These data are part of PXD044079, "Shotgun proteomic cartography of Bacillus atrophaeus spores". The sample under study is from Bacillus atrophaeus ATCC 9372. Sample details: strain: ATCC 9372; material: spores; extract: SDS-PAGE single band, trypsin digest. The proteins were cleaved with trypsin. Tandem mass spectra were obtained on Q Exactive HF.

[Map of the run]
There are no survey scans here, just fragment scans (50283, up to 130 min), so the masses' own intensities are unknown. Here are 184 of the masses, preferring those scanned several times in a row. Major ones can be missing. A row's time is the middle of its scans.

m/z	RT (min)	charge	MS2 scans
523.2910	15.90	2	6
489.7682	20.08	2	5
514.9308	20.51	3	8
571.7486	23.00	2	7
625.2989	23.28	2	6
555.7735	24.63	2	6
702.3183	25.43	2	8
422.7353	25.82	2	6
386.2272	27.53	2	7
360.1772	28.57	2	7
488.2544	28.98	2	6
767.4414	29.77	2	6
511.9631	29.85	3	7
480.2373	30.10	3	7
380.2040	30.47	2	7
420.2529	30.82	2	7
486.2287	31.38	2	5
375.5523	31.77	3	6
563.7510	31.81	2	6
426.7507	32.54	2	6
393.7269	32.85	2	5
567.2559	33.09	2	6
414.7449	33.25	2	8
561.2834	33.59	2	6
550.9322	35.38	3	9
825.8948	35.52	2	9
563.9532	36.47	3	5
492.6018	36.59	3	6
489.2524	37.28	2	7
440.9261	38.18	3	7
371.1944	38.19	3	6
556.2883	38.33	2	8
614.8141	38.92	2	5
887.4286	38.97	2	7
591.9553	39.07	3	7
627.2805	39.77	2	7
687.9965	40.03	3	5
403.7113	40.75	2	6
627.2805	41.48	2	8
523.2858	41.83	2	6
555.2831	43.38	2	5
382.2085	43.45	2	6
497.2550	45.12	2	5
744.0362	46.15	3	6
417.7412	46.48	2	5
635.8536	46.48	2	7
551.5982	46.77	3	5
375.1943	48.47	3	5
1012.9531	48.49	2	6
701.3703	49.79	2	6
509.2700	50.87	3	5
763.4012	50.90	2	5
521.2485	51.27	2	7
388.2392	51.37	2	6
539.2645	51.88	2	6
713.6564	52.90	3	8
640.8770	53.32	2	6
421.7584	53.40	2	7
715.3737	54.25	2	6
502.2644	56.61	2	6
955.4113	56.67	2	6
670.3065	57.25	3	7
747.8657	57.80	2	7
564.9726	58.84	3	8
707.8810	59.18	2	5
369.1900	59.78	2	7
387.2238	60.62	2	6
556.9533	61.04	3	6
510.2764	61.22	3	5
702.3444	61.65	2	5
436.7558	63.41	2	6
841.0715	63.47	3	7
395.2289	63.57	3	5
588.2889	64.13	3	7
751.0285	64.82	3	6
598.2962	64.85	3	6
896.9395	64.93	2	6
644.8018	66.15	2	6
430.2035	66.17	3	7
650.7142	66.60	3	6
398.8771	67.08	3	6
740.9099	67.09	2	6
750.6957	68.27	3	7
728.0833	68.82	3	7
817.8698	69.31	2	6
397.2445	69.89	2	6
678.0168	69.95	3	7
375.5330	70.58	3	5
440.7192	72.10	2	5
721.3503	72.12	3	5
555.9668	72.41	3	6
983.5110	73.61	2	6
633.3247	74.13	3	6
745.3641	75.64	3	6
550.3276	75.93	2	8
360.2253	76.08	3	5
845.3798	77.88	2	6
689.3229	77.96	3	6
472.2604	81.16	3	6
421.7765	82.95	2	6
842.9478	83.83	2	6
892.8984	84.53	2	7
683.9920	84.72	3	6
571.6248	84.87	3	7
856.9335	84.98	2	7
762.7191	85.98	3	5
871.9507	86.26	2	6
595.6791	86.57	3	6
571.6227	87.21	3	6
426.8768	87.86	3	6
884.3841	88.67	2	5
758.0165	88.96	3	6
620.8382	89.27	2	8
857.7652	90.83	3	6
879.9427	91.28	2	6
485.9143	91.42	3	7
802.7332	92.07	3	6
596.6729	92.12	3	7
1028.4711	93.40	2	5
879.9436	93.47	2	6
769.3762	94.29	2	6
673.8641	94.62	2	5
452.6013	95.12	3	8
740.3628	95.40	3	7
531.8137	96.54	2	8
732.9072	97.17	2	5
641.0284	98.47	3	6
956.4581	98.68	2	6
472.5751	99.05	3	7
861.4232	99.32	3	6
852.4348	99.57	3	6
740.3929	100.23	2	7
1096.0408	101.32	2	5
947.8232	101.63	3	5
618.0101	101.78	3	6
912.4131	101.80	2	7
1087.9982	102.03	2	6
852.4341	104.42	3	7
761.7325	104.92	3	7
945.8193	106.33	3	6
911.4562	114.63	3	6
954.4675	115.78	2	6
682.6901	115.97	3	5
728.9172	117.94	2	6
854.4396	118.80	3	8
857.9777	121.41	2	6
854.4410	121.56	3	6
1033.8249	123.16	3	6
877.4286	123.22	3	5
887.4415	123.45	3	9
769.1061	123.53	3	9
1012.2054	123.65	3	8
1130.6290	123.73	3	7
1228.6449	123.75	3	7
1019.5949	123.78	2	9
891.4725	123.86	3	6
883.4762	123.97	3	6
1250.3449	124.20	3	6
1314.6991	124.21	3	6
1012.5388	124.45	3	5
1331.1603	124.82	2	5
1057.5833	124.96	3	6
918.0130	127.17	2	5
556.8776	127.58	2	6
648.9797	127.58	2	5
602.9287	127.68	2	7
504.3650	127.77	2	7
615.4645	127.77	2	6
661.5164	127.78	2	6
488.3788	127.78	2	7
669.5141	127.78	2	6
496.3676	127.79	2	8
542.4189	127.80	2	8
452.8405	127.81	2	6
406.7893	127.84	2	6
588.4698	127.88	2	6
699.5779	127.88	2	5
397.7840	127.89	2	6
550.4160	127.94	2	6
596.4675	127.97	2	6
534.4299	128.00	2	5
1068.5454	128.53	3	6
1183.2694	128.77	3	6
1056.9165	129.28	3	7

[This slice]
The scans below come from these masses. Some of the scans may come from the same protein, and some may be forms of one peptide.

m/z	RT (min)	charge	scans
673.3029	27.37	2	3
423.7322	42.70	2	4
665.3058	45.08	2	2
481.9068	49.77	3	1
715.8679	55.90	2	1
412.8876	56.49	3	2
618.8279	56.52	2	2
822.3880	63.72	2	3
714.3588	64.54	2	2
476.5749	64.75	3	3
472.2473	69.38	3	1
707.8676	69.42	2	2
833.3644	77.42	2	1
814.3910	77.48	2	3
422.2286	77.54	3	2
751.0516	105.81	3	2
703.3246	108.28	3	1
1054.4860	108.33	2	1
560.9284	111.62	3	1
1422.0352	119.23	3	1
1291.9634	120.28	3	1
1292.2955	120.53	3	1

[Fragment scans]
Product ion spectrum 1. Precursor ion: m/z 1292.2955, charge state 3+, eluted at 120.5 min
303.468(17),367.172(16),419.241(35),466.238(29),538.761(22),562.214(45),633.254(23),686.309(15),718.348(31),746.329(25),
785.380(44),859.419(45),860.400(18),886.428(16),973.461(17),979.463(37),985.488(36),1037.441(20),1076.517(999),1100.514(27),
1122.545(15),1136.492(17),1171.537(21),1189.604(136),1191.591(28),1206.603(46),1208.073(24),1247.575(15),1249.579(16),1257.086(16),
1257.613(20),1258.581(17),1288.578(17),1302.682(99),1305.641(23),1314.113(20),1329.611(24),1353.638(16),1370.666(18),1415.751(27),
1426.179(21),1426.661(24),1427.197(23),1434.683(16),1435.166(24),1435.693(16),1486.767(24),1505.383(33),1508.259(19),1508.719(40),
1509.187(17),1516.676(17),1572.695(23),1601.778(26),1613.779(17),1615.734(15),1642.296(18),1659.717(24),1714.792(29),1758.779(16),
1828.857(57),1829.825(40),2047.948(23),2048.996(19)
Identified fragments: 1037.441 -> y8, 1136.492 -> y9 +V, 1249.579 -> y10 +L, 1572.695 -> y13 +GHE, 1659.717 -> y14 +S, 1758.779 -> y15 +V, 1122.545 -> y20++, 1206.603 -> y22++ +PA, 1257.086 -> y23++ +T, 1314.113 -> y24++ +N, 1370.666 -> y25++ +L, 1435.166 -> y26++ +Q(deam), 1508.719 -> y27++ +F, 1613.779 -> y29++ +PI, 1642.296 -> y30++ +G, 746.329 -> b7, 859.419 -> b8 +I, 1305.641 -> y24-NH3++, 1426.179 -> y26-H2O++, 1426.661 -> y26-NH3++, 1714.792 -> y31-H2O++
First choice: LADEYGPIFQ(deam)LNTPAGTTIIVSGHELVEEIC(cam)DESR - 0.80; alternatively LADEYGPIFQLN(deam)TPAGTTIIVSGHELVEEIC(cam)DESR - 0.10
These differ only in where the modification sits.
Source protein: Bifunctional cytochrome P450/NADPH--P450 reductase (BATR1942_01195, A0ABN3Z921)

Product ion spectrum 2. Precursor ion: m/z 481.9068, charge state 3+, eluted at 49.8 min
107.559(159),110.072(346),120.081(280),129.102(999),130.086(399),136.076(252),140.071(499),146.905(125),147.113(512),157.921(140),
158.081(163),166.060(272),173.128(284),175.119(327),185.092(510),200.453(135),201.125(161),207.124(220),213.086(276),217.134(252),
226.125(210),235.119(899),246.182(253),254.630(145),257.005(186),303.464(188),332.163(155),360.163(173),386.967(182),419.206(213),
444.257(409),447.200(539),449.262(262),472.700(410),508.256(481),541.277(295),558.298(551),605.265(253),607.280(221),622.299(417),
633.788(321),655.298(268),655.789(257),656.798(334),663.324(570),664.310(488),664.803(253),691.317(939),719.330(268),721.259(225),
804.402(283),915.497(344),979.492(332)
Identified fragments: 175.119 -> y1 +R, 508.256 -> y4 +SM(ox)V, 254.630 -> y4++, 622.299 -> y5 +N, 979.492 -> y8 +PFI, 444.257 -> y4-CH4SO, 558.298 -> y5-CH4SO, 605.265 -> y5-NH3, 213.086 -> b2-H2O, 447.200 -> b4-H2O, 691.317 -> b6-H2O, 804.402 -> b7-H2O, 110.072 -> imm. H, 120.081 -> imm. F
First choice: ETPHPFINSM(ox)VR - 0.90
Source protein: Bifunctional cytochrome P450/NADPH--P450 reductase (BATR1942_01195, A0ABN3Z921)

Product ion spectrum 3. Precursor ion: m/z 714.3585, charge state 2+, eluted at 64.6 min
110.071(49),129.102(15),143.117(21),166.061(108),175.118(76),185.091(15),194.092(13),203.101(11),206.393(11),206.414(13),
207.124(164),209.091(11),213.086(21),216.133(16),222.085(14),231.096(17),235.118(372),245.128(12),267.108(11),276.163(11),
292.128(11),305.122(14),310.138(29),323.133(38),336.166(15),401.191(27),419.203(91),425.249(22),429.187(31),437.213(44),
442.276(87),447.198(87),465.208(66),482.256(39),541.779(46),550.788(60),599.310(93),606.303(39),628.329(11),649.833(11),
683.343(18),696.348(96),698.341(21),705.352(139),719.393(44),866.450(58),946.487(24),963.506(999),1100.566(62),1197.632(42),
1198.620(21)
Against scan 2, this peptide measures about 16.00 Da lighter. Shared peaks include that scan's y1. Moved by the same mass: that scan's y5 to 606.303, y8 to 963.506.
Identified fragments: 175.118 -> y1 +R, 606.303 -> y5, 719.393 -> y6 +I, 866.450 -> y7 +F, 963.506 -> y8 +P, 482.256 -> y8++, 1100.566 -> y9 +H, 550.788 -> y9++, 1197.632 -> y10 +P, 599.310 -> y10++, 649.833 -> y11++ +T, 231.096 -> b2 +ET, 465.208 -> b4 +PH, 946.487 -> y8-NH3, 541.779 -> y9-H2O++, 213.086 -> b2-H2O, 310.138 -> b3-H2O, 447.198 -> b4-H2O, 203.101 -> a2, 437.213 -> a4, 705.352 -> precursor-H2O++, 207.124 -> int(PH-CO), 235.118 -> int(PH), 245.128 -> int(PF), 336.166 -> int(TPH), 110.071 -> imm. H
First choice: ETPHPFINSMVR - 0.99
Source protein: Bifunctional cytochrome P450/NADPH--P450 reductase (BATR1942_01195, A0ABN3Z921)

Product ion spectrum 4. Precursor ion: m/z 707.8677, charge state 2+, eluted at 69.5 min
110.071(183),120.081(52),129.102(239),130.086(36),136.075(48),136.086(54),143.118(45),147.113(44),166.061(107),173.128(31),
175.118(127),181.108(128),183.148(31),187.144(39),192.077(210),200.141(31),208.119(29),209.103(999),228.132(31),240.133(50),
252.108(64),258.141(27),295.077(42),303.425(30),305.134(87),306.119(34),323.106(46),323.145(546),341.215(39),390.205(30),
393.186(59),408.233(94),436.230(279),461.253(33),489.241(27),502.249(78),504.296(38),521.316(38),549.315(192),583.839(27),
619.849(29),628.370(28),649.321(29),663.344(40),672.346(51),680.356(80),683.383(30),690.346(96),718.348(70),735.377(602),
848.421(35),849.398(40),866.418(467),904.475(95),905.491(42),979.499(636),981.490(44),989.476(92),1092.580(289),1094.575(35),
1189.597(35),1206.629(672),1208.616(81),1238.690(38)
Identified fragments: 175.118 -> y1 +R, 390.205 -> y3 +SQ, 735.377 -> y6 +PTF, 866.418 -> y7 +M, 979.499 -> y8 +L, 1092.580 -> y9 +I, 1206.629 -> y10 +N, 672.346 -> y11++ +H, 209.103 -> b2 +AH, 323.145 -> b3 +N, 436.230 -> b4 +I, 549.315 -> b5 +L, 680.356 -> b6 +M, 718.348 -> y6-NH3, 849.398 -> y7-NH3, 1189.597 -> y10-NH3, 663.344 -> y11-H2O++, 305.134 -> b3-H2O, 306.119 -> b3-NH3, 181.108 -> a2, 408.233 -> a4, 521.316 -> a5, 200.141 -> int(NI-CO), 228.132 -> int(NI), 252.108 -> int(HN), 341.215 -> int(NIL), 110.071 -> imm. H, 120.081 -> imm. F
First choice: AHNILMPTFSQR - 0.99
Source protein: Bifunctional cytochrome P450/NADPH--P450 reductase (BATR1942_01195, A0ABN3Z921)

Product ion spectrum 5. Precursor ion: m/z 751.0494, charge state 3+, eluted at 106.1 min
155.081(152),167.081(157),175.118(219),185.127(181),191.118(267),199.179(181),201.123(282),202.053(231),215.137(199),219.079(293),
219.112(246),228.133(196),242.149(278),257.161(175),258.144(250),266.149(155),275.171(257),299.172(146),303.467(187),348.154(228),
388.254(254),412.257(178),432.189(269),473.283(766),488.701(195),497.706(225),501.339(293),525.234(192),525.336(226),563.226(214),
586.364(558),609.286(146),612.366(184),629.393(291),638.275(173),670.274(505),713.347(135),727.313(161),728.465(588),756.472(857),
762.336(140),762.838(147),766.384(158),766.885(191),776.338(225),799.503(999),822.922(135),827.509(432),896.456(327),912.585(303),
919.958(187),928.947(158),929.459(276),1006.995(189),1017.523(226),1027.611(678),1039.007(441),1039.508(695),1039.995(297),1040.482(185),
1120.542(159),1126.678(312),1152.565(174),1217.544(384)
Identified fragments: 275.171 -> y2 +QK, 388.254 -> y3 +I, 501.339 -> y4 +L, 629.393 -> y5 +Q, 728.465 -> y6 +V, 799.503 -> y7 +A, 912.585 -> y8 +I, 1027.611 -> y9 +D, 1126.678 -> y10 +V, 219.079 -> b2 +AM(ox), 776.338 -> b6, 432.189 -> b7++ +S, 497.706 -> b8++ +M, 563.226 -> b9++ +M, 670.274 -> b11++ +VD, 762.336 -> b13++ +IA, 257.161 -> y2-H2O, 258.144 -> y2-NH3, 612.366 -> y5-NH3, 155.081 -> b2-CH4SO, 488.701 -> b8-H2O++, 299.172 -> int(AVQ), 412.257 -> int(IAVQ), 762.838 -> b13++ 13C
First choice: AM(ox)KEYHSMMVDIAVQLIQK - 0.98
Source protein: Bifunctional cytochrome P450/NADPH--P450 reductase (BATR1942_01195, A0ABN3Z921)

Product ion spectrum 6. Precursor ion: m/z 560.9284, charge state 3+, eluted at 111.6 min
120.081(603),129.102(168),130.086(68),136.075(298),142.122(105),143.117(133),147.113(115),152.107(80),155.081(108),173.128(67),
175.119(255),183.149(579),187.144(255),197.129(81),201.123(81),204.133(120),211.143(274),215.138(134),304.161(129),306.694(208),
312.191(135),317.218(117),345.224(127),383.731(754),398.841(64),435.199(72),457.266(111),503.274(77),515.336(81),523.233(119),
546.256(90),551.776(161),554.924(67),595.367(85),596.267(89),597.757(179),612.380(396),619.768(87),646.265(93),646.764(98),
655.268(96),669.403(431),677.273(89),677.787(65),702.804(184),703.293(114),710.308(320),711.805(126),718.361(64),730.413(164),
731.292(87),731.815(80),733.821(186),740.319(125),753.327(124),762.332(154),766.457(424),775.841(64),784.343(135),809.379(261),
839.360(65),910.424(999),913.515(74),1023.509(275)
Identified fragments: 175.119 -> y1 +R, 677.273 -> y11++, 733.821 -> y12++ +L, 784.343 -> y13++ +T, 523.233 -> y13+++, 215.138 -> b2 +LT, 435.199 -> y3-NH3, 197.129 -> b2-H2O, 187.144 -> a2, 554.924 -> precursor-H2O+++, 120.081 -> imm. F, 136.075 -> imm. Y
First choice: LTLDTIGLC(cam)GFNYR with a calcium ion in place of two protons (+37.947 Da) (unlocalised) - 0.30
Source protein: Bifunctional cytochrome P450/NADPH--P450 reductase (BATR1942_01195, A0ABN3Z921), if the peptide is right

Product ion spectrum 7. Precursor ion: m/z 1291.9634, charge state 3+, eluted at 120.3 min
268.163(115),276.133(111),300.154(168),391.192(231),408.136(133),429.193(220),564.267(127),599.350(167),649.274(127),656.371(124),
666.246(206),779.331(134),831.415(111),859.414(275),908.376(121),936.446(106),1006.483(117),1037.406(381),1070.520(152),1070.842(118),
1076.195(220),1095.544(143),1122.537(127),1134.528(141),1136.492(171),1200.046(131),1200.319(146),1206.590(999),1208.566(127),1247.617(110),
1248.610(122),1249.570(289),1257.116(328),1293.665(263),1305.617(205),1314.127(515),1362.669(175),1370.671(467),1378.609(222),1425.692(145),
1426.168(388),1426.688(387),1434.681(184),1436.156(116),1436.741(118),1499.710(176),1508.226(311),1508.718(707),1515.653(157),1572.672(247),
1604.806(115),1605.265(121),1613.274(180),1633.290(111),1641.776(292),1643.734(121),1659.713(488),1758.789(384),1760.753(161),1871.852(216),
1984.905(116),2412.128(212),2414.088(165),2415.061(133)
Identified fragments: 391.192 -> y3 +ESR, 666.246 -> y5 +C(cam)D, 779.331 -> y6 +I, 908.376 -> y7 +E, 1037.406 -> y8 +E, 1136.492 -> y9 +V, 1249.570 -> y10 +L, 1378.609 -> y11 +E, 1515.653 -> y12 +H, 1572.672 -> y13 +G, 1659.713 -> y14 +S, 1758.789 -> y15 +V, 1871.852 -> y16 +I, 936.446 -> y16++, 1122.537 -> y20++, 2412.128 -> y22 +PA, 1206.590 -> y22++, 1257.116 -> y23++ +T, 1314.127 -> y24++ +N, 1370.671 -> y25++ +L, 1434.681 -> y26++ +Q, 1508.226 -> y27++ +F, 1613.274 -> y29++ +PI, 1641.776 -> y30++ +G, 300.154 -> b3 +LAD, 429.193 -> b4 +E, 649.274 -> b6 +YG, 859.414 -> b8 +PI, 1006.483 -> b9 +F, 1134.528 -> b10 +Q, 1247.617 -> b11 +L, 1604.806 -> b30++, 1248.610 -> y23-NH3++, 1305.617 -> y24-NH3++, 1425.692 -> y26-H2O++, 1426.168 -> y26-NH3++, 1499.710 -> y27-NH3++, 1633.290 -> y30-NH3++, 831.415 -> a8, 268.163 -> int(GPI), 276.133 -> int(FQ), 408.136 -> int(DEY), 599.350 -> int(PIFQL), 1508.718 -> y27++ 13C
First choice: LADEYGPIFQLNTPAGTTIIVSGHELVEEIC(cam)DESR - 0.99
Source protein: Bifunctional cytochrome P450/NADPH--P450 reductase (BATR1942_01195, A0ABN3Z921)

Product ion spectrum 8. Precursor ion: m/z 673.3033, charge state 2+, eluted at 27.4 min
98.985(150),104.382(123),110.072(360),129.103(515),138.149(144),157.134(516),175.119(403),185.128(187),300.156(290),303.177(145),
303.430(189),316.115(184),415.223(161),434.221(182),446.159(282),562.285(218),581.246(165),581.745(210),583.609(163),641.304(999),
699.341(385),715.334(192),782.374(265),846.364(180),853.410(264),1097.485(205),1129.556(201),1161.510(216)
Identified fragments: 175.119 -> y1 +R, 303.177 -> y2 +Q, 434.221 -> y3 +M, 562.285 -> y4 +Q, 699.341 -> y5 +H, 846.364 -> y6 +M(ox), 581.246 -> y9++ +DEA, 185.128 -> b2 +AL, 300.156 -> b3 +D, 782.374 -> y6-CH4SO, 853.410 -> y7-CH4SO, 1097.485 -> y9-CH4SO, 157.134 -> a2, 641.304 -> precursor-CH4SO++, 316.115 -> int(DEA), 110.072 -> imm. H, 581.745 -> y9++ 13C
First choice: ALDEAM(ox)HQMQR - 0.98
Source protein: Bifunctional cytochrome P450/NADPH--P450 reductase (BATR1942_01195, A0ABN3Z921)

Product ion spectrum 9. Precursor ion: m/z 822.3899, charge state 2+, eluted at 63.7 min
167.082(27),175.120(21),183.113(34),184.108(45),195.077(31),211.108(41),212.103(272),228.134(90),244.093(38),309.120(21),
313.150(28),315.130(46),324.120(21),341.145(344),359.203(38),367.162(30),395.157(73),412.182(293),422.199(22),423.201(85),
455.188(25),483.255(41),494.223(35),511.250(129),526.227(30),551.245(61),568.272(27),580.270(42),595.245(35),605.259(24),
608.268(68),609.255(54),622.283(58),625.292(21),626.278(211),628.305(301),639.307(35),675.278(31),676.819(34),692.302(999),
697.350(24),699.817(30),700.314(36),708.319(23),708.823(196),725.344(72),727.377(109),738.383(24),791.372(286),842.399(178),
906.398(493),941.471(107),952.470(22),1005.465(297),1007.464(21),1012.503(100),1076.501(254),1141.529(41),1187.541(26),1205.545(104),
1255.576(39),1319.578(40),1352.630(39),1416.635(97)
Identified fragments: 175.120 -> y1 +R, 423.201 -> y3 +M(ox)T, 595.245 -> y5 +GD, 692.302 -> y6 +P, 791.372 -> y7 +V, 906.398 -> y8 +D, 1005.465 -> y9 +V, 1076.501 -> y10 +A, 1205.545 -> y11 +E, 1319.578 -> y12 +N, 1416.635 -> y13 +P, 708.823 -> y13++, 228.134 -> b2 +LN, 568.272 -> b5 +PNE, 639.307 -> b6 +A, 738.383 -> b7 +V, 952.470 -> b9 +DV, 359.203 -> y3-CH4SO, 628.305 -> y6-CH4SO, 675.278 -> y6-NH3, 727.377 -> y7-CH4SO, 842.399 -> y8-CH4SO, 941.471 -> y9-CH4SO, 1012.503 -> y10-CH4SO, 1187.541 -> y11-H2O, 699.817 -> y13-H2O++, 700.314 -> y13-NH3++, 211.108 -> b2-NH3, 422.199 -> b4-NH3, 551.245 -> b5-NH3, 622.283 -> b6-NH3, 184.108 -> int(NP-CO), 212.103 -> int(NP), 244.093 -> int(NE), 315.130 -> int(NEA), 341.145 -> int(PNE), 412.182 -> int(PNEA), 455.188 -> int(NPNE), 511.250 -> int(PNEAV), 626.278 -> int(PNEAVD)
First choice: LNPNEAVDVPGDM(ox)TR - 0.99
Source protein: Bifunctional cytochrome P450/NADPH--P450 reductase (BATR1942_01195, A0ABN3Z921)

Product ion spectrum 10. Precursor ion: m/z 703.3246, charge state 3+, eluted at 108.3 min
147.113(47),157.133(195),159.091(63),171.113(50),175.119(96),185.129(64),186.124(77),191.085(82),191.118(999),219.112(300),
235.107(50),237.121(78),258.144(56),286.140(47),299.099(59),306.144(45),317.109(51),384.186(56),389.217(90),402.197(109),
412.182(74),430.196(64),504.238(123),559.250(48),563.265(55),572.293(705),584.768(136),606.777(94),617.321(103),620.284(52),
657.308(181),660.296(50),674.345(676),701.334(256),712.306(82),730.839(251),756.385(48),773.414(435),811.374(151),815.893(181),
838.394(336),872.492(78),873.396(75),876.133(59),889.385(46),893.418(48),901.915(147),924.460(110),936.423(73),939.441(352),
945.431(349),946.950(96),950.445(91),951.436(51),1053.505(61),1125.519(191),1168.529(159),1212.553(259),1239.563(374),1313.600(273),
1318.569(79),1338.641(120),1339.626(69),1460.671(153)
Identified fragments: 175.119 -> y1 +R, 572.293 -> y4 +PNW, 701.334 -> y5 +E, 838.394 -> y6 +H, 939.441 -> y7 +T, 1125.519 -> y8 +W, 563.265 -> y8++, 1212.553 -> y9 +S, 606.777 -> y9++, 1313.600 -> y10 +T, 657.308 -> y10++, 1460.671 -> y11 +F, 730.839 -> y11++, 815.893 -> y13++ +GL, 873.396 -> y14++ +D, 901.915 -> y15++ +G, 945.431 -> y16++ +S, 219.112 -> b2 +AF, 306.144 -> b3 +S, 936.423 -> y16-H2O++, 191.118 -> a2, 171.113 -> int(GL), 235.107 -> int(FS), 286.140 -> int(DGL), 317.109 -> int(SGDG), 159.091 -> imm. W
First choice: AFSGDGLFTSWTHEPNWR - 0.99
Source protein: Bifunctional cytochrome P450/NADPH--P450 reductase (BATR1942_01195, A0ABN3Z921)

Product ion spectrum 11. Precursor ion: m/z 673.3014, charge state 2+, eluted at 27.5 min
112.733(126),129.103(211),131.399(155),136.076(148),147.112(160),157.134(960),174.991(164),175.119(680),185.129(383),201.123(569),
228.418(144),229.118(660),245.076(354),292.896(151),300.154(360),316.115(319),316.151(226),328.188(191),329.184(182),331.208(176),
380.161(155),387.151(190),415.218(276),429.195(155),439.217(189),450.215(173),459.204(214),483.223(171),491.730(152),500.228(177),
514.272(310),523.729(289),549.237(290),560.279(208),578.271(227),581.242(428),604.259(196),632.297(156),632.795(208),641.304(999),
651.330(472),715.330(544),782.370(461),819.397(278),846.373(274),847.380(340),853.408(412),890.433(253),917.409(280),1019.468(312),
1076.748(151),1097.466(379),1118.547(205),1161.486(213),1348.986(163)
The same precursor as scan 8 and at about the same time. A modification may sit on another residue here, which would move the fragments between the two sites. Shared peaks include that scan's b2, b3, y1, y6 and y9++.
Identified fragments: 175.119 -> y1 +R, 450.215 -> y3 +M(ox)Q, 578.271 -> y4 +Q, 715.330 -> y5 +H, 846.373 -> y6 +M, 917.409 -> y7 +A, 459.204 -> y7++, 523.729 -> y8++ +E, 1161.486 -> y9 +D, 581.242 -> y9++, 185.129 -> b2 +AL, 300.154 -> b3 +D, 429.195 -> b4 +E, 500.228 -> b5 +A, 514.272 -> y4-CH4SO, 651.330 -> y5-CH4SO, 782.370 -> y6-CH4SO, 853.408 -> y7-CH4SO, 491.730 -> y8-CH4SO++, 157.134 -> a2, 641.304 -> precursor-CH4SO++, 316.115 -> int(DEA)
First choice: ALDEAMHQM(ox)QR - 0.99
Source protein: Bifunctional cytochrome P450/NADPH--P450 reductase (BATR1942_01195, A0ABN3Z921)
Apparently also in the isolation window: DIVEASKEGNER/2 at m/z 673.83, with 229.118 -> b2, 328.188 -> b3, 819.397 -> y7, 890.433 -> y8, 1118.547 -> y10

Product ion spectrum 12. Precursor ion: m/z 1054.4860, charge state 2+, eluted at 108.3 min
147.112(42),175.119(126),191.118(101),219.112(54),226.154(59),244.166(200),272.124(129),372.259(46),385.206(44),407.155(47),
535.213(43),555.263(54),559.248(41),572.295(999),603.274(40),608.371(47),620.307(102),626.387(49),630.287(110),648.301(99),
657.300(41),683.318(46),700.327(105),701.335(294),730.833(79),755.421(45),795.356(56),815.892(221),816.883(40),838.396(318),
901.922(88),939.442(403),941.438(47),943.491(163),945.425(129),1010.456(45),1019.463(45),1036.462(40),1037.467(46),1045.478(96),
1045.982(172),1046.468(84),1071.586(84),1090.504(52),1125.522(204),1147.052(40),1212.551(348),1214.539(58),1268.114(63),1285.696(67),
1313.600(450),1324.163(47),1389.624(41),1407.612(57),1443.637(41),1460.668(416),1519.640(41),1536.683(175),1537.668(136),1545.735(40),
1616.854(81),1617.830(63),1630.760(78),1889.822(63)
The same neutral mass as scan 10, in a different charge state and at about the same time. The peaks in common include that scan's y9, y10, y10++, y11, y11++, y13++, y15++ and y16++.
Identified fragments: 175.119 -> y1 +R, 572.295 -> y4 +PNW, 701.335 -> y5 +E, 838.396 -> y6 +H, 939.442 -> y7 +T, 1125.522 -> y8 +W, 1212.551 -> y9 +S, 1313.600 -> y10 +T, 657.300 -> y10++, 1460.668 -> y11 +F, 730.833 -> y11++, 1630.760 -> y13 +GL, 815.892 -> y13++, 901.922 -> y15++ +GD, 1889.822 -> y16 +S, 945.425 -> y16++, 219.112 -> b2 +AF, 535.213 -> b6, 648.301 -> b7 +L, 795.356 -> b8 +F, 1407.612 -> b13, 1536.683 -> b14 +E, 555.263 -> y4-NH3, 683.318 -> y5-H2O, 1443.637 -> y11-NH3, 1010.456 -> y17-NH3++, 630.287 -> b7-H2O, 1389.624 -> b13-H2O, 191.118 -> a2, 1045.478 -> precursor-H2O++, 1045.982 -> precursor-NH3++, 407.155 -> int(FSGD)
First choice: AFSGDGLFTSWTHEPNWR - 0.99
Source protein: Bifunctional cytochrome P450/NADPH--P450 reductase (BATR1942_01195, A0ABN3Z921)

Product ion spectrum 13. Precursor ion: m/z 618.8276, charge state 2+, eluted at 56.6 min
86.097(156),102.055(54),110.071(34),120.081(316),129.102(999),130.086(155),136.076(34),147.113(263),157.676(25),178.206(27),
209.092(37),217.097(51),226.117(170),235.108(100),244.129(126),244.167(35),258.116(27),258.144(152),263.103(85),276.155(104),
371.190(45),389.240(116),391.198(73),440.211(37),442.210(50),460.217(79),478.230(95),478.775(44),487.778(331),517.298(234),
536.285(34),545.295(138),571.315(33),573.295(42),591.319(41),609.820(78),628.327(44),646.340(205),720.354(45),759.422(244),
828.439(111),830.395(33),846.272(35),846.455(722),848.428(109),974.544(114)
Identified fragments: 147.113 -> y1 +K, 276.155 -> y2 +E, 389.240 -> y3 +L, 517.298 -> y5 +GA, 646.340 -> y6 +E, 759.422 -> y7 +I, 846.455 -> y8 +S, 974.544 -> y9 +K, 487.778 -> y9++, 545.295 -> y10++ +D, 263.103 -> b2 +FD, 391.198 -> b3 +K, 478.230 -> b4 +S, 591.319 -> b5 +I, 720.354 -> b6 +E, 129.102 -> y1-H2O, 130.086 -> y1-NH3, 258.144 -> y2-H2O, 628.327 -> y6-H2O, 828.439 -> y8-H2O, 478.775 -> y9-H2O++, 536.285 -> y10-H2O++, 460.217 -> b4-H2O, 830.395 -> b8-H2O, 235.108 -> a2, 609.820 -> precursor-H2O++, 244.129 -> int(DK), 371.190 -> int(IEGA), 86.097 -> imm. L/I, 102.055 -> imm. E, 120.081 -> imm. F
First choice: FDKSIEGALEK - 0.99
Source protein: Bifunctional cytochrome P450/NADPH--P450 reductase (BATR1942_01195, A0ABN3Z921)

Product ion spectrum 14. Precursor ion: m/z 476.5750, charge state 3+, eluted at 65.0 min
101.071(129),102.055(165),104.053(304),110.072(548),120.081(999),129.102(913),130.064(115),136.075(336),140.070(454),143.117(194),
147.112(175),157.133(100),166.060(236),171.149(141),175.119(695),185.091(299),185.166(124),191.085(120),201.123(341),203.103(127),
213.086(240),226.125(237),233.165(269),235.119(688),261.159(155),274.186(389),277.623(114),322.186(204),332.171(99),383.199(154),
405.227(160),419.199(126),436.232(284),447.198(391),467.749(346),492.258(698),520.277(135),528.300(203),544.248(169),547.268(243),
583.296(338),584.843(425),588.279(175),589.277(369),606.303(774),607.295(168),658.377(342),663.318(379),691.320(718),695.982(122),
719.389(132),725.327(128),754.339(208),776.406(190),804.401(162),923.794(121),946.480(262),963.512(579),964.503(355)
Same neutral mass as scan 3, at another charge and at about the same time. The peaks in common include scan 3's y1, y5, y6 and y8.
Identified fragments: 175.119 -> y1 +R, 274.186 -> y2 +V, 405.227 -> y3 +M, 492.258 -> y4 +S, 606.303 -> y5 +N, 719.389 -> y6 +I, 963.512 -> y8 +PF, 589.277 -> y5-NH3, 946.480 -> y8-NH3, 213.086 -> b2-H2O, 447.198 -> b4-H2O, 544.248 -> b5-H2O, 691.320 -> b6-H2O, 804.401 -> b7-H2O, 102.055 -> a1, 203.103 -> a2, 233.165 -> int(FI-CO), 235.119 -> int(PH), 261.159 -> int(FI), 332.171 -> int(PHP), 104.053 -> imm. M, 110.072 -> imm. H, 120.081 -> imm. F
First choice: ETPHPFINSMVR - 0.99
Source protein: Bifunctional cytochrome P450/NADPH--P450 reductase (BATR1942_01195, A0ABN3Z921)

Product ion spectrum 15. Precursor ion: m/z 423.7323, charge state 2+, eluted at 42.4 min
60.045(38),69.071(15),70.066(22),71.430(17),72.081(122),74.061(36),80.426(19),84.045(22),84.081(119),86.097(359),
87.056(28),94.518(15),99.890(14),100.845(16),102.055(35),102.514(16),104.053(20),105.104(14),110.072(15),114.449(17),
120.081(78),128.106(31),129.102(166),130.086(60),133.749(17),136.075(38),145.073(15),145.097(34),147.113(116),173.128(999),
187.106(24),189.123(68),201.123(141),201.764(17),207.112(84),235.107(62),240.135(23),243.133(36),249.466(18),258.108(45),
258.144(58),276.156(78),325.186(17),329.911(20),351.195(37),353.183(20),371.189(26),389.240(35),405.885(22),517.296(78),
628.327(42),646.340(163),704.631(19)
Against scan 13, the neutral mass is about 390.19 Da lighter. Shared peaks include scan 13's y1, y2, y3, y5 and y6. Moved by the same mass: scan 13's b5 to 201.123 (b2 here).
Identified fragments: 147.113 -> y1 +K, 276.156 -> y2 +E, 389.240 -> y3 +L, 517.296 -> y5 +GA, 646.340 -> y6 +E, 201.123 -> b2 +SI, 129.102 -> y1-H2O, 130.086 -> y1-NH3, 258.144 -> y2-H2O, 628.327 -> y6-H2O, 60.045 -> a1, 173.128 -> a2, 243.133 -> int(IE), 258.108 -> int(EGA), 84.045 -> imm. E-H2O, 84.081 -> imm. K-NH3, 86.097 -> imm. L/I, 102.055 -> imm. E
First choice: SIEGALEK - 0.99
Source protein: Bifunctional cytochrome P450/NADPH--P450 reductase (BATR1942_01195, A0ABN3Z921)

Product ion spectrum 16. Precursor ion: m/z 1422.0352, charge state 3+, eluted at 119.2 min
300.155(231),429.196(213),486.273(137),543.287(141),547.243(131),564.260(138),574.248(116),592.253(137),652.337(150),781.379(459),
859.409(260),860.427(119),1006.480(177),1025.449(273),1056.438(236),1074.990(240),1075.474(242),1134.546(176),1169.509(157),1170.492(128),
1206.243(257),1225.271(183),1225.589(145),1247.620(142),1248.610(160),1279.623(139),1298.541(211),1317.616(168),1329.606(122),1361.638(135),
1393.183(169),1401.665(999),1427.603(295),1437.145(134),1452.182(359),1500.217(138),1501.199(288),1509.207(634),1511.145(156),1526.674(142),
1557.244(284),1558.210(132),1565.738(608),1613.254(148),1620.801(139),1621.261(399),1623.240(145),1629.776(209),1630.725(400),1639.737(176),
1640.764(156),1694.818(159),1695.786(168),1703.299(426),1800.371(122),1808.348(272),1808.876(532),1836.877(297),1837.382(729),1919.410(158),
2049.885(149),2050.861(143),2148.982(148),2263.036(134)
Relative to scan 7, the neutral mass is about 390.22 Da heavier. Shared peaks include scan 7's b3, b4, b8, b9, b10 and b11. Shifted by that mass: scan 7's y5 to 1056.438 (y8 here), y8 to 1427.603 (y11 here), y9 to 1526.674 (y12 here), y14 to 2049.885 (y17 here), y15 to 2148.982 (y18 here).
Identified fragments: 652.337 -> y5, 781.379 -> y6 +E, 1056.438 -> y8 +C(cam)D, 1169.509 -> y9 +I, 1298.541 -> y10 +E, 1427.603 -> y11 +E, 1526.674 -> y12 +V, 1639.737 -> y13 +L, 2049.885 -> y17, 1025.449 -> y17++, 2148.982 -> y18 +V, 1074.990 -> y18++, 1317.616 -> y23++, 1401.665 -> y25++ +PA, 1452.182 -> y26++ +T, 1509.207 -> y27++ +N, 1565.738 -> y28++ +L, 1629.776 -> y29++ +Q, 1703.299 -> y30++ +F, 1836.877 -> y33++ +GPI, 300.155 -> b3 +LAD, 429.196 -> b4 +E, 592.253 -> b5 +Y, 859.409 -> b8 +GPI, 1006.480 -> b9 +F, 1134.546 -> b10 +Q, 1247.620 -> b11 +L, 1361.638 -> b12 +N, 1248.610 -> b24++, 1393.183 -> y25-NH3++, 1500.217 -> y27-H2O++, 1557.244 -> y28-NH3++, 1620.801 -> y29-H2O++, 1621.261 -> y29-NH3++, 1694.818 -> y30-NH3++, 574.248 -> b5-H2O, 1919.410 -> b35-H2O++, 564.260 -> a5, 1837.382 -> y33++ 13C
First choice: LADEYGPIFQLNTPAGTTIIVSGHELVEEIC(cam)DESRFDK - 0.99
Source protein: Bifunctional cytochrome P450/NADPH--P450 reductase (BATR1942_01195, A0ABN3Z921)

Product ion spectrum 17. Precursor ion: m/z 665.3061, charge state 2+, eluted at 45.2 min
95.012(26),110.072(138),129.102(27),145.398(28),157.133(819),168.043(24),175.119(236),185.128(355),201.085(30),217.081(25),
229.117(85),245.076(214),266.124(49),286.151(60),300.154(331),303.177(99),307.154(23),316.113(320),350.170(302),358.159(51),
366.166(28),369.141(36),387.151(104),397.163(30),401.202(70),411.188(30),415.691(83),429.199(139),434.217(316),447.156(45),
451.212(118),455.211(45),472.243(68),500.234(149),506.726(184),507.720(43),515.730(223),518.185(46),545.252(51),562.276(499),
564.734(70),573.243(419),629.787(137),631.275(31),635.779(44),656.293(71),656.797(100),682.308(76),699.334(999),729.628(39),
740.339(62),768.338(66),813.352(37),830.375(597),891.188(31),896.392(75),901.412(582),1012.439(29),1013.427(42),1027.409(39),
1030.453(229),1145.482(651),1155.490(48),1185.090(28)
Relative to scan 11, the neutral mass is about 15.99 Da lighter. The peaks in common include that scan's b2, b3, b4, b5 and y1. Shifted by that mass: scan 11's y3 to 434.217, y4 to 562.276, y5 to 699.334, y6 to 830.375, y7 to 901.412.
Identified fragments: 175.119 -> y1 +R, 303.177 -> y2 +Q, 434.217 -> y3 +M, 562.276 -> y4 +Q, 699.334 -> y5 +H, 350.170 -> y5++, 830.375 -> y6 +M, 415.691 -> y6++, 901.412 -> y7 +A, 451.212 -> y7++, 1030.453 -> y8 +E, 515.730 -> y8++, 1145.482 -> y9 +D, 573.243 -> y9++, 629.787 -> y10++ +L, 185.128 -> b2 +AL, 300.154 -> b3 +D, 429.199 -> b4 +E, 500.234 -> b5 +A, 631.275 -> b6 +M, 768.338 -> b7 +H, 896.392 -> b8 +Q, 1155.490 -> b10 +MQ, 286.151 -> y2-NH3, 545.252 -> y4-NH3, 682.308 -> y5-NH3, 813.352 -> y6-NH3, 1012.439 -> y8-H2O, 1013.427 -> y8-NH3, 506.726 -> y8-H2O++, 564.734 -> y9-NH3++, 411.188 -> b4-H2O, 157.133 -> a2, 401.202 -> a4, 472.243 -> a5, 740.339 -> a7, 656.293 -> precursor-H2O++, 656.797 -> precursor-NH3++, 201.085 -> int(EA), 217.081 -> int(DE-CO), 229.117 -> int(LD), 245.076 -> int(DE), 266.124 -> int(HQ), 316.113 -> int(DEA), 358.159 -> int(LDE), 397.163 -> int(MHQ), 447.156 -> int(DEAM), 110.072 -> imm. H
First choice: ALDEAMHQMQR - 0.99
Source protein: Bifunctional cytochrome P450/NADPH--P450 reductase (BATR1942_01195, A0ABN3Z921)

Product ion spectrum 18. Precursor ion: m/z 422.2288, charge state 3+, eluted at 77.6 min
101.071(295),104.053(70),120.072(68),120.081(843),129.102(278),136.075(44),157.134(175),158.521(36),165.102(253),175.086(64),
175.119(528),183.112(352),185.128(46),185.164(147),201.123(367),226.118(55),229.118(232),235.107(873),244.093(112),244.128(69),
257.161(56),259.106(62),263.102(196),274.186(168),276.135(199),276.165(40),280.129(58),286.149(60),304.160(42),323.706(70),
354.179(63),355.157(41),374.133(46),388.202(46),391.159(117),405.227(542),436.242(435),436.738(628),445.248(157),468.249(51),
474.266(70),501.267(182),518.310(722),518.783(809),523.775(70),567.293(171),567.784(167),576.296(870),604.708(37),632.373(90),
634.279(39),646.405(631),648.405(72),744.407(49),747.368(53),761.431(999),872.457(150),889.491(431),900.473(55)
Identified fragments: 175.119 -> y1 +R, 274.186 -> y2 +V, 405.227 -> y3 +M, 518.310 -> y4 +L, 646.405 -> y5 +K, 323.706 -> y5++, 761.431 -> y6 +D, 889.491 -> y7 +Q, 445.248 -> y7++, 518.783 -> y8++ +F, 576.296 -> y9++ +D, 229.118 -> b2 +LD, 747.368 -> b6, 257.161 -> y2-NH3, 388.202 -> y3-NH3, 744.407 -> y6-NH3, 872.457 -> y7-NH3, 436.242 -> y7-H2O++, 436.738 -> y7-NH3++, 567.293 -> y9-H2O++, 567.784 -> y9-NH3++, 201.123 -> a2, 235.107 -> int(DF-CO), 244.093 -> int(QD), 244.128 -> int(DK), 263.102 -> int(DF), 276.135 -> int(FQ), 391.159 -> int(DFQ), 101.071 -> imm. Q, 104.053 -> imm. M, 120.081 -> imm. F
First choice: LDFQDKLMVR - 0.99
Source protein: Bifunctional cytochrome P450/NADPH--P450 reductase (BATR1942_01195, A0ABN3Z921)

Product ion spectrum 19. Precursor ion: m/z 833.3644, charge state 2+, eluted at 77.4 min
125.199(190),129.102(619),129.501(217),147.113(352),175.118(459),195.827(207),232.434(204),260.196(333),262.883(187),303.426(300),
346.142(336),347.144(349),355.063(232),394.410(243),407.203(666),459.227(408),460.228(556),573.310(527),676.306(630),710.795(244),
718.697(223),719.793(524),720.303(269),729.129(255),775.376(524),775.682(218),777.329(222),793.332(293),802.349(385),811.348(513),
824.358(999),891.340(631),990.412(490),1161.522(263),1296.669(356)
Identified fragments: 175.118 -> y1 +R, 407.203 -> y3 +MT, 676.306 -> y6 +PGD, 775.376 -> y7 +V, 719.793 -> y13++, 891.340 -> b8, 990.412 -> b9 +V, 710.795 -> y13-H2O++, 824.358 -> precursor-H2O++
First choice: LNPNEAVDVPGDMTR and a calcium ion in place of two protons (+37.947 Da), position not fixed by the fragments - 0.40
Source protein: Bifunctional cytochrome P450/NADPH--P450 reductase (BATR1942_01195, A0ABN3Z921), if the peptide is right

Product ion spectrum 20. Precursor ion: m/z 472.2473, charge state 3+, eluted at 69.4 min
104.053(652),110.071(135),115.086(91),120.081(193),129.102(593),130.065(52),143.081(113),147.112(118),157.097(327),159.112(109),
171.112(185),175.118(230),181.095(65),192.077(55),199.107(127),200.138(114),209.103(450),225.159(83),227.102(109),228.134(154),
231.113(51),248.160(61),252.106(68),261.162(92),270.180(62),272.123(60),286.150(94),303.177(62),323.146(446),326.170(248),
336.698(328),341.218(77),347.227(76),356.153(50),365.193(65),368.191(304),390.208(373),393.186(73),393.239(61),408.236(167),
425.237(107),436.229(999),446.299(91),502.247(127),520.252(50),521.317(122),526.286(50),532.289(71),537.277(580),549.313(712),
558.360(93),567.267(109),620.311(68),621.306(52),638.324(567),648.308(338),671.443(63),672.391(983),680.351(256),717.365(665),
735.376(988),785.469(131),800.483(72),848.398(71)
The same neutral mass as scan 4, at another charge and at about the same time. The peaks in common include that scan's b2, b3, b4, b5, b6, y1, y3 and y6.
Identified fragments: 175.118 -> y1 +R, 303.177 -> y2 +Q, 390.208 -> y3 +S, 537.277 -> y4 +F, 638.324 -> y5 +T, 735.376 -> y6 +P, 368.191 -> y6++, 209.103 -> b2 +AH, 323.146 -> b3 +N, 436.229 -> b4 +I, 549.313 -> b5 +L, 680.351 -> b6 +M, 286.150 -> y2-NH3, 520.252 -> y4-NH3, 620.311 -> y5-H2O, 717.365 -> y6-H2O, 848.398 -> y7-H2O, 532.289 -> b5-NH3, 408.236 -> a4, 521.317 -> a5, 171.112 -> int(PT-CO), 181.095 -> int(PT-H2O), 199.107 -> int(PT), 200.138 -> int(NI-CO), 228.134 -> int(NI), 252.106 -> int(HN), 341.218 -> int(NIL), 365.193 -> int(HNI), 104.053 -> imm. M, 110.071 -> imm. H, 120.081 -> imm. F
First choice: AHNILMPTFSQR - 0.99
Source protein: Bifunctional cytochrome P450/NADPH--P450 reductase (BATR1942_01195, A0ABN3Z921)
Apparently also in the isolation window: GVLPEVVTK/2 at m/z 471.29, with 147.112 -> y1, 157.097 -> b2, 248.160 -> y2, 270.180 -> b3, 347.227 -> y3, 446.299 -> y4, 672.391 -> y6, 785.469 -> y7

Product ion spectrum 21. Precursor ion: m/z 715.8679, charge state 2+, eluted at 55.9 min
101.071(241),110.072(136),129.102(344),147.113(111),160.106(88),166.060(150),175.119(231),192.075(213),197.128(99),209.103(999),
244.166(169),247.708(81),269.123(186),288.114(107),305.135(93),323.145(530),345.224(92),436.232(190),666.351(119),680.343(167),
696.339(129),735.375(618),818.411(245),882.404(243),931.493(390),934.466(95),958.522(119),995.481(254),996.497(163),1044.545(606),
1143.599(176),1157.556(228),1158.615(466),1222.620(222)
Against scan 4, the neutral mass is about 16.00 Da heavier. The peaks in common include scan 4's b2, b3, b4, y1 and y6. Shifted by that mass, divided by the ion's charge: that scan's y7 to 882.404, y10 to 1222.620, y11++ to 680.343.
Identified fragments: 175.119 -> y1 +R, 735.375 -> y6, 882.404 -> y7 +M(ox), 1222.620 -> y10 +NIL, 680.343 -> y11++ +H, 209.103 -> b2 +AH, 323.145 -> b3 +N, 436.232 -> b4 +I, 696.339 -> b6 +LM(ox), 818.411 -> y7-CH4SO, 931.493 -> y8-CH4SO, 1158.615 -> y10-CH4SO, 305.135 -> b3-H2O, 101.071 -> imm. Q, 110.072 -> imm. H
First choice: AHNILM(ox)PTFSQR - 0.99
Source protein: Bifunctional cytochrome P450/NADPH--P450 reductase (BATR1942_01195, A0ABN3Z921)

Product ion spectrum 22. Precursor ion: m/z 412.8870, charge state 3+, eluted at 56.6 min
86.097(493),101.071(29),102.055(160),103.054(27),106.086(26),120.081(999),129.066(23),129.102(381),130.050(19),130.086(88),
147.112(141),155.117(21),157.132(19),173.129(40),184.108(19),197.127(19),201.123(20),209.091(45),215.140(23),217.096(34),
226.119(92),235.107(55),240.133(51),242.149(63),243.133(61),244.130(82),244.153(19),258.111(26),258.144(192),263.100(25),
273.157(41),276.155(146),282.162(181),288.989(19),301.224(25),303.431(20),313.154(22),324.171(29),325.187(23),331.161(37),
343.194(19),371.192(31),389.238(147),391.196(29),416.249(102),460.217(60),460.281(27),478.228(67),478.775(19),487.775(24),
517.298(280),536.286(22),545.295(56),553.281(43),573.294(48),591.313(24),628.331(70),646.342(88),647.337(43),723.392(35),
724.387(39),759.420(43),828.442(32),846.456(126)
The same neutral mass as scan 13, at another charge and at about the same time. Recurring here: scan 13's y2, y3, y5, y6, y7, y8, y9++ and y10++.
Identified fragments: 147.112 -> y1 +K, 276.155 -> y2 +E, 389.238 -> y3 +L, 460.281 -> y4 +A, 517.298 -> y5 +G, 646.342 -> y6 +E, 759.420 -> y7 +I, 846.456 -> y8 +S, 487.775 -> y9++ +K, 545.295 -> y10++ +D, 263.100 -> b2 +FD, 391.196 -> b3 +K, 478.228 -> b4 +S, 591.313 -> b5 +I, 129.102 -> y1-H2O, 130.086 -> y1-NH3, 258.144 -> y2-H2O, 628.331 -> y6-H2O, 828.442 -> y8-H2O, 478.775 -> y9-H2O++, 536.286 -> y10-H2O++, 460.217 -> b4-H2O, 235.107 -> a2, 101.071 -> int(GA-CO), 129.066 -> int(GA), 173.129 -> int(SI-CO), 201.123 -> int(SI), 215.140 -> int(IE-CO), 242.149 -> int(GAL), 243.133 -> int(IE), 244.130 -> int(DK), 331.161 -> int(DKS), 371.192 -> int(IEGA), 86.097 -> imm. L/I, 102.055 -> imm. E, 120.081 -> imm. F
First choice: FDKSIEGALEK - 0.99
Source protein: Bifunctional cytochrome P450/NADPH--P450 reductase (BATR1942_01195, A0ABN3Z921)

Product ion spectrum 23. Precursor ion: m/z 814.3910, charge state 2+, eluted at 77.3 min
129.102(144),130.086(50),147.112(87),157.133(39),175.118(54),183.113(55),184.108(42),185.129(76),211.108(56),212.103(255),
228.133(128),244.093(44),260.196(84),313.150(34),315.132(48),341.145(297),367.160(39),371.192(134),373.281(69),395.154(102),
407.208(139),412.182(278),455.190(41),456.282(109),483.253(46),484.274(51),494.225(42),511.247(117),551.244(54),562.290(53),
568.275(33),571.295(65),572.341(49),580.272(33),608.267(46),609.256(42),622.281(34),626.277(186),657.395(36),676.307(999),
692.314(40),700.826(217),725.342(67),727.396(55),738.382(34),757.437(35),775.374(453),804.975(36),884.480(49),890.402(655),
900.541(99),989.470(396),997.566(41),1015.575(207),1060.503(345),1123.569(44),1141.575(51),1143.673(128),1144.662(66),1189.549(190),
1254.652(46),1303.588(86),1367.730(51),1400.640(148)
Compared with scan 9, the neutral mass is about 16.00 Da lighter. Recurring here: scan 9's b2, b5, b7 and y1. Moved by the same mass: that scan's y3 to 407.208, y6 to 676.307, y7 to 775.374, y8 to 890.402, y9 to 989.470.
Identified fragments: 175.118 -> y1 +R, 407.208 -> y3 +MT, 676.307 -> y6 +PGD, 775.374 -> y7 +V, 890.402 -> y8 +D, 989.470 -> y9 +V, 1060.503 -> y10 +A, 1189.549 -> y11 +E, 1303.588 -> y12 +N, 1400.640 -> y13 +P, 700.826 -> y13++, 228.133 -> b2 +LN, 568.275 -> b5 +PNE, 738.382 -> b7 +AV, 692.314 -> y13-NH3++, 211.108 -> b2-NH3, 551.244 -> b5-NH3, 622.281 -> b6-NH3, 184.108 -> int(NP-CO), 212.103 -> int(NP), 244.093 -> int(NE), 315.132 -> int(NEA), 341.145 -> int(PNE), 412.182 -> int(PNEA), 455.190 -> int(NPNE), 511.247 -> int(PNEAV), 626.277 -> int(PNEAVD)
First choice: LNPNEAVDVPGDMTR - 0.99
Source protein: Bifunctional cytochrome P450/NADPH--P450 reductase (BATR1942_01195, A0ABN3Z921)

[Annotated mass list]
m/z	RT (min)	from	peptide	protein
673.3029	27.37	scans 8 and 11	ALDEAMHQM(ox)QR	Bifunctional cytochrome P450/NADPH--P450 reductase (A0ABN3Z921)
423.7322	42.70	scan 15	SIEGALEK	Bifunctional cytochrome P450/NADPH--P450 reductase (A0ABN3Z921)
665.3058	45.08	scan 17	ALDEAMHQMQR	Bifunctional cytochrome P450/NADPH--P450 reductase (A0ABN3Z921)
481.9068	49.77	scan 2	ETPHPFINSM(ox)VR	Bifunctional cytochrome P450/NADPH--P450 reductase (A0ABN3Z921)
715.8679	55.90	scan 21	AHNILM(ox)PTFSQR	Bifunctional cytochrome P450/NADPH--P450 reductase (A0ABN3Z921)
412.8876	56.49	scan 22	FDKSIEGALEK	Bifunctional cytochrome P450/NADPH--P450 reductase (A0ABN3Z921)
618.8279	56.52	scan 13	FDKSIEGALEK	Bifunctional cytochrome P450/NADPH--P450 reductase (A0ABN3Z921)
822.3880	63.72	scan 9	LNPNEAVDVPGDM(ox)TR	Bifunctional cytochrome P450/NADPH--P450 reductase (A0ABN3Z921)
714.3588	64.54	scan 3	ETPHPFINSMVR	Bifunctional cytochrome P450/NADPH--P450 reductase (A0ABN3Z921)
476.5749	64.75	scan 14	ETPHPFINSMVR	Bifunctional cytochrome P450/NADPH--P450 reductase (A0ABN3Z921)
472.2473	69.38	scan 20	AHNILMPTFSQR	Bifunctional cytochrome P450/NADPH--P450 reductase (A0ABN3Z921)
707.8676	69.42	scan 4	AHNILMPTFSQR	Bifunctional cytochrome P450/NADPH--P450 reductase (A0ABN3Z921)
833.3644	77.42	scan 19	LNPNEAVDVPGDMTR with a calcium ion in place of two protons (+37.947 Da); the site is not settled (only a guess)	Bifunctional cytochrome P450/NADPH--P450 reductase (A0ABN3Z921), if the peptide is right
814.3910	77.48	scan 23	LNPNEAVDVPGDMTR	Bifunctional cytochrome P450/NADPH--P450 reductase (A0ABN3Z921)
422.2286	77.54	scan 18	LDFQDKLMVR	Bifunctional cytochrome P450/NADPH--P450 reductase (A0ABN3Z921)
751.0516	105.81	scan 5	AM(ox)KEYHSMMVDIAVQLIQK	Bifunctional cytochrome P450/NADPH--P450 reductase (A0ABN3Z921)
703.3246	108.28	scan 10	AFSGDGLFTSWTHEPNWR	Bifunctional cytochrome P450/NADPH--P450 reductase (A0ABN3Z921)
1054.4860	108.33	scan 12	AFSGDGLFTSWTHEPNWR	Bifunctional cytochrome P450/NADPH--P450 reductase (A0ABN3Z921)
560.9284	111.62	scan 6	LTLDTIGLC(cam)GFNYR, carrying a calcium ion in place of two protons (+37.947 Da) at an undetermined site (only a guess)	Bifunctional cytochrome P450/NADPH--P450 reductase (A0ABN3Z921), if the peptide is right
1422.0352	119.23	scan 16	LADEYGPIFQLNTPAGTTIIVSGHELVEEIC(cam)DESRFDK	Bifunctional cytochrome P450/NADPH--P450 reductase (A0ABN3Z921)
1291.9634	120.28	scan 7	LADEYGPIFQLNTPAGTTIIVSGHELVEEIC(cam)DESR	Bifunctional cytochrome P450/NADPH--P450 reductase (A0ABN3Z921)
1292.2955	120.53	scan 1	LADEYGPIFQ(deam)LNTPAGTTIIVSGHELVEEIC(cam)DESR (site uncertain)	Bifunctional cytochrome P450/NADPH--P450 reductase (A0ABN3Z921)

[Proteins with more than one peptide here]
- Scans 1, 2, 3, 4, 5, 7, 8, 9, 10, 11, 12, 13, 14, 15, 16, 17, 18, 20, 21, 22 and 23: 11 peptides of Bifunctional cytochrome P450/NADPH--P450 reductase (BATR1942_01195, A0ABN3Z921). These scans cover residues 34-79, 82-99, 101-131, 135-149 and 170-202 of its 1061 residues. Scans 6 and 19 may belong here too.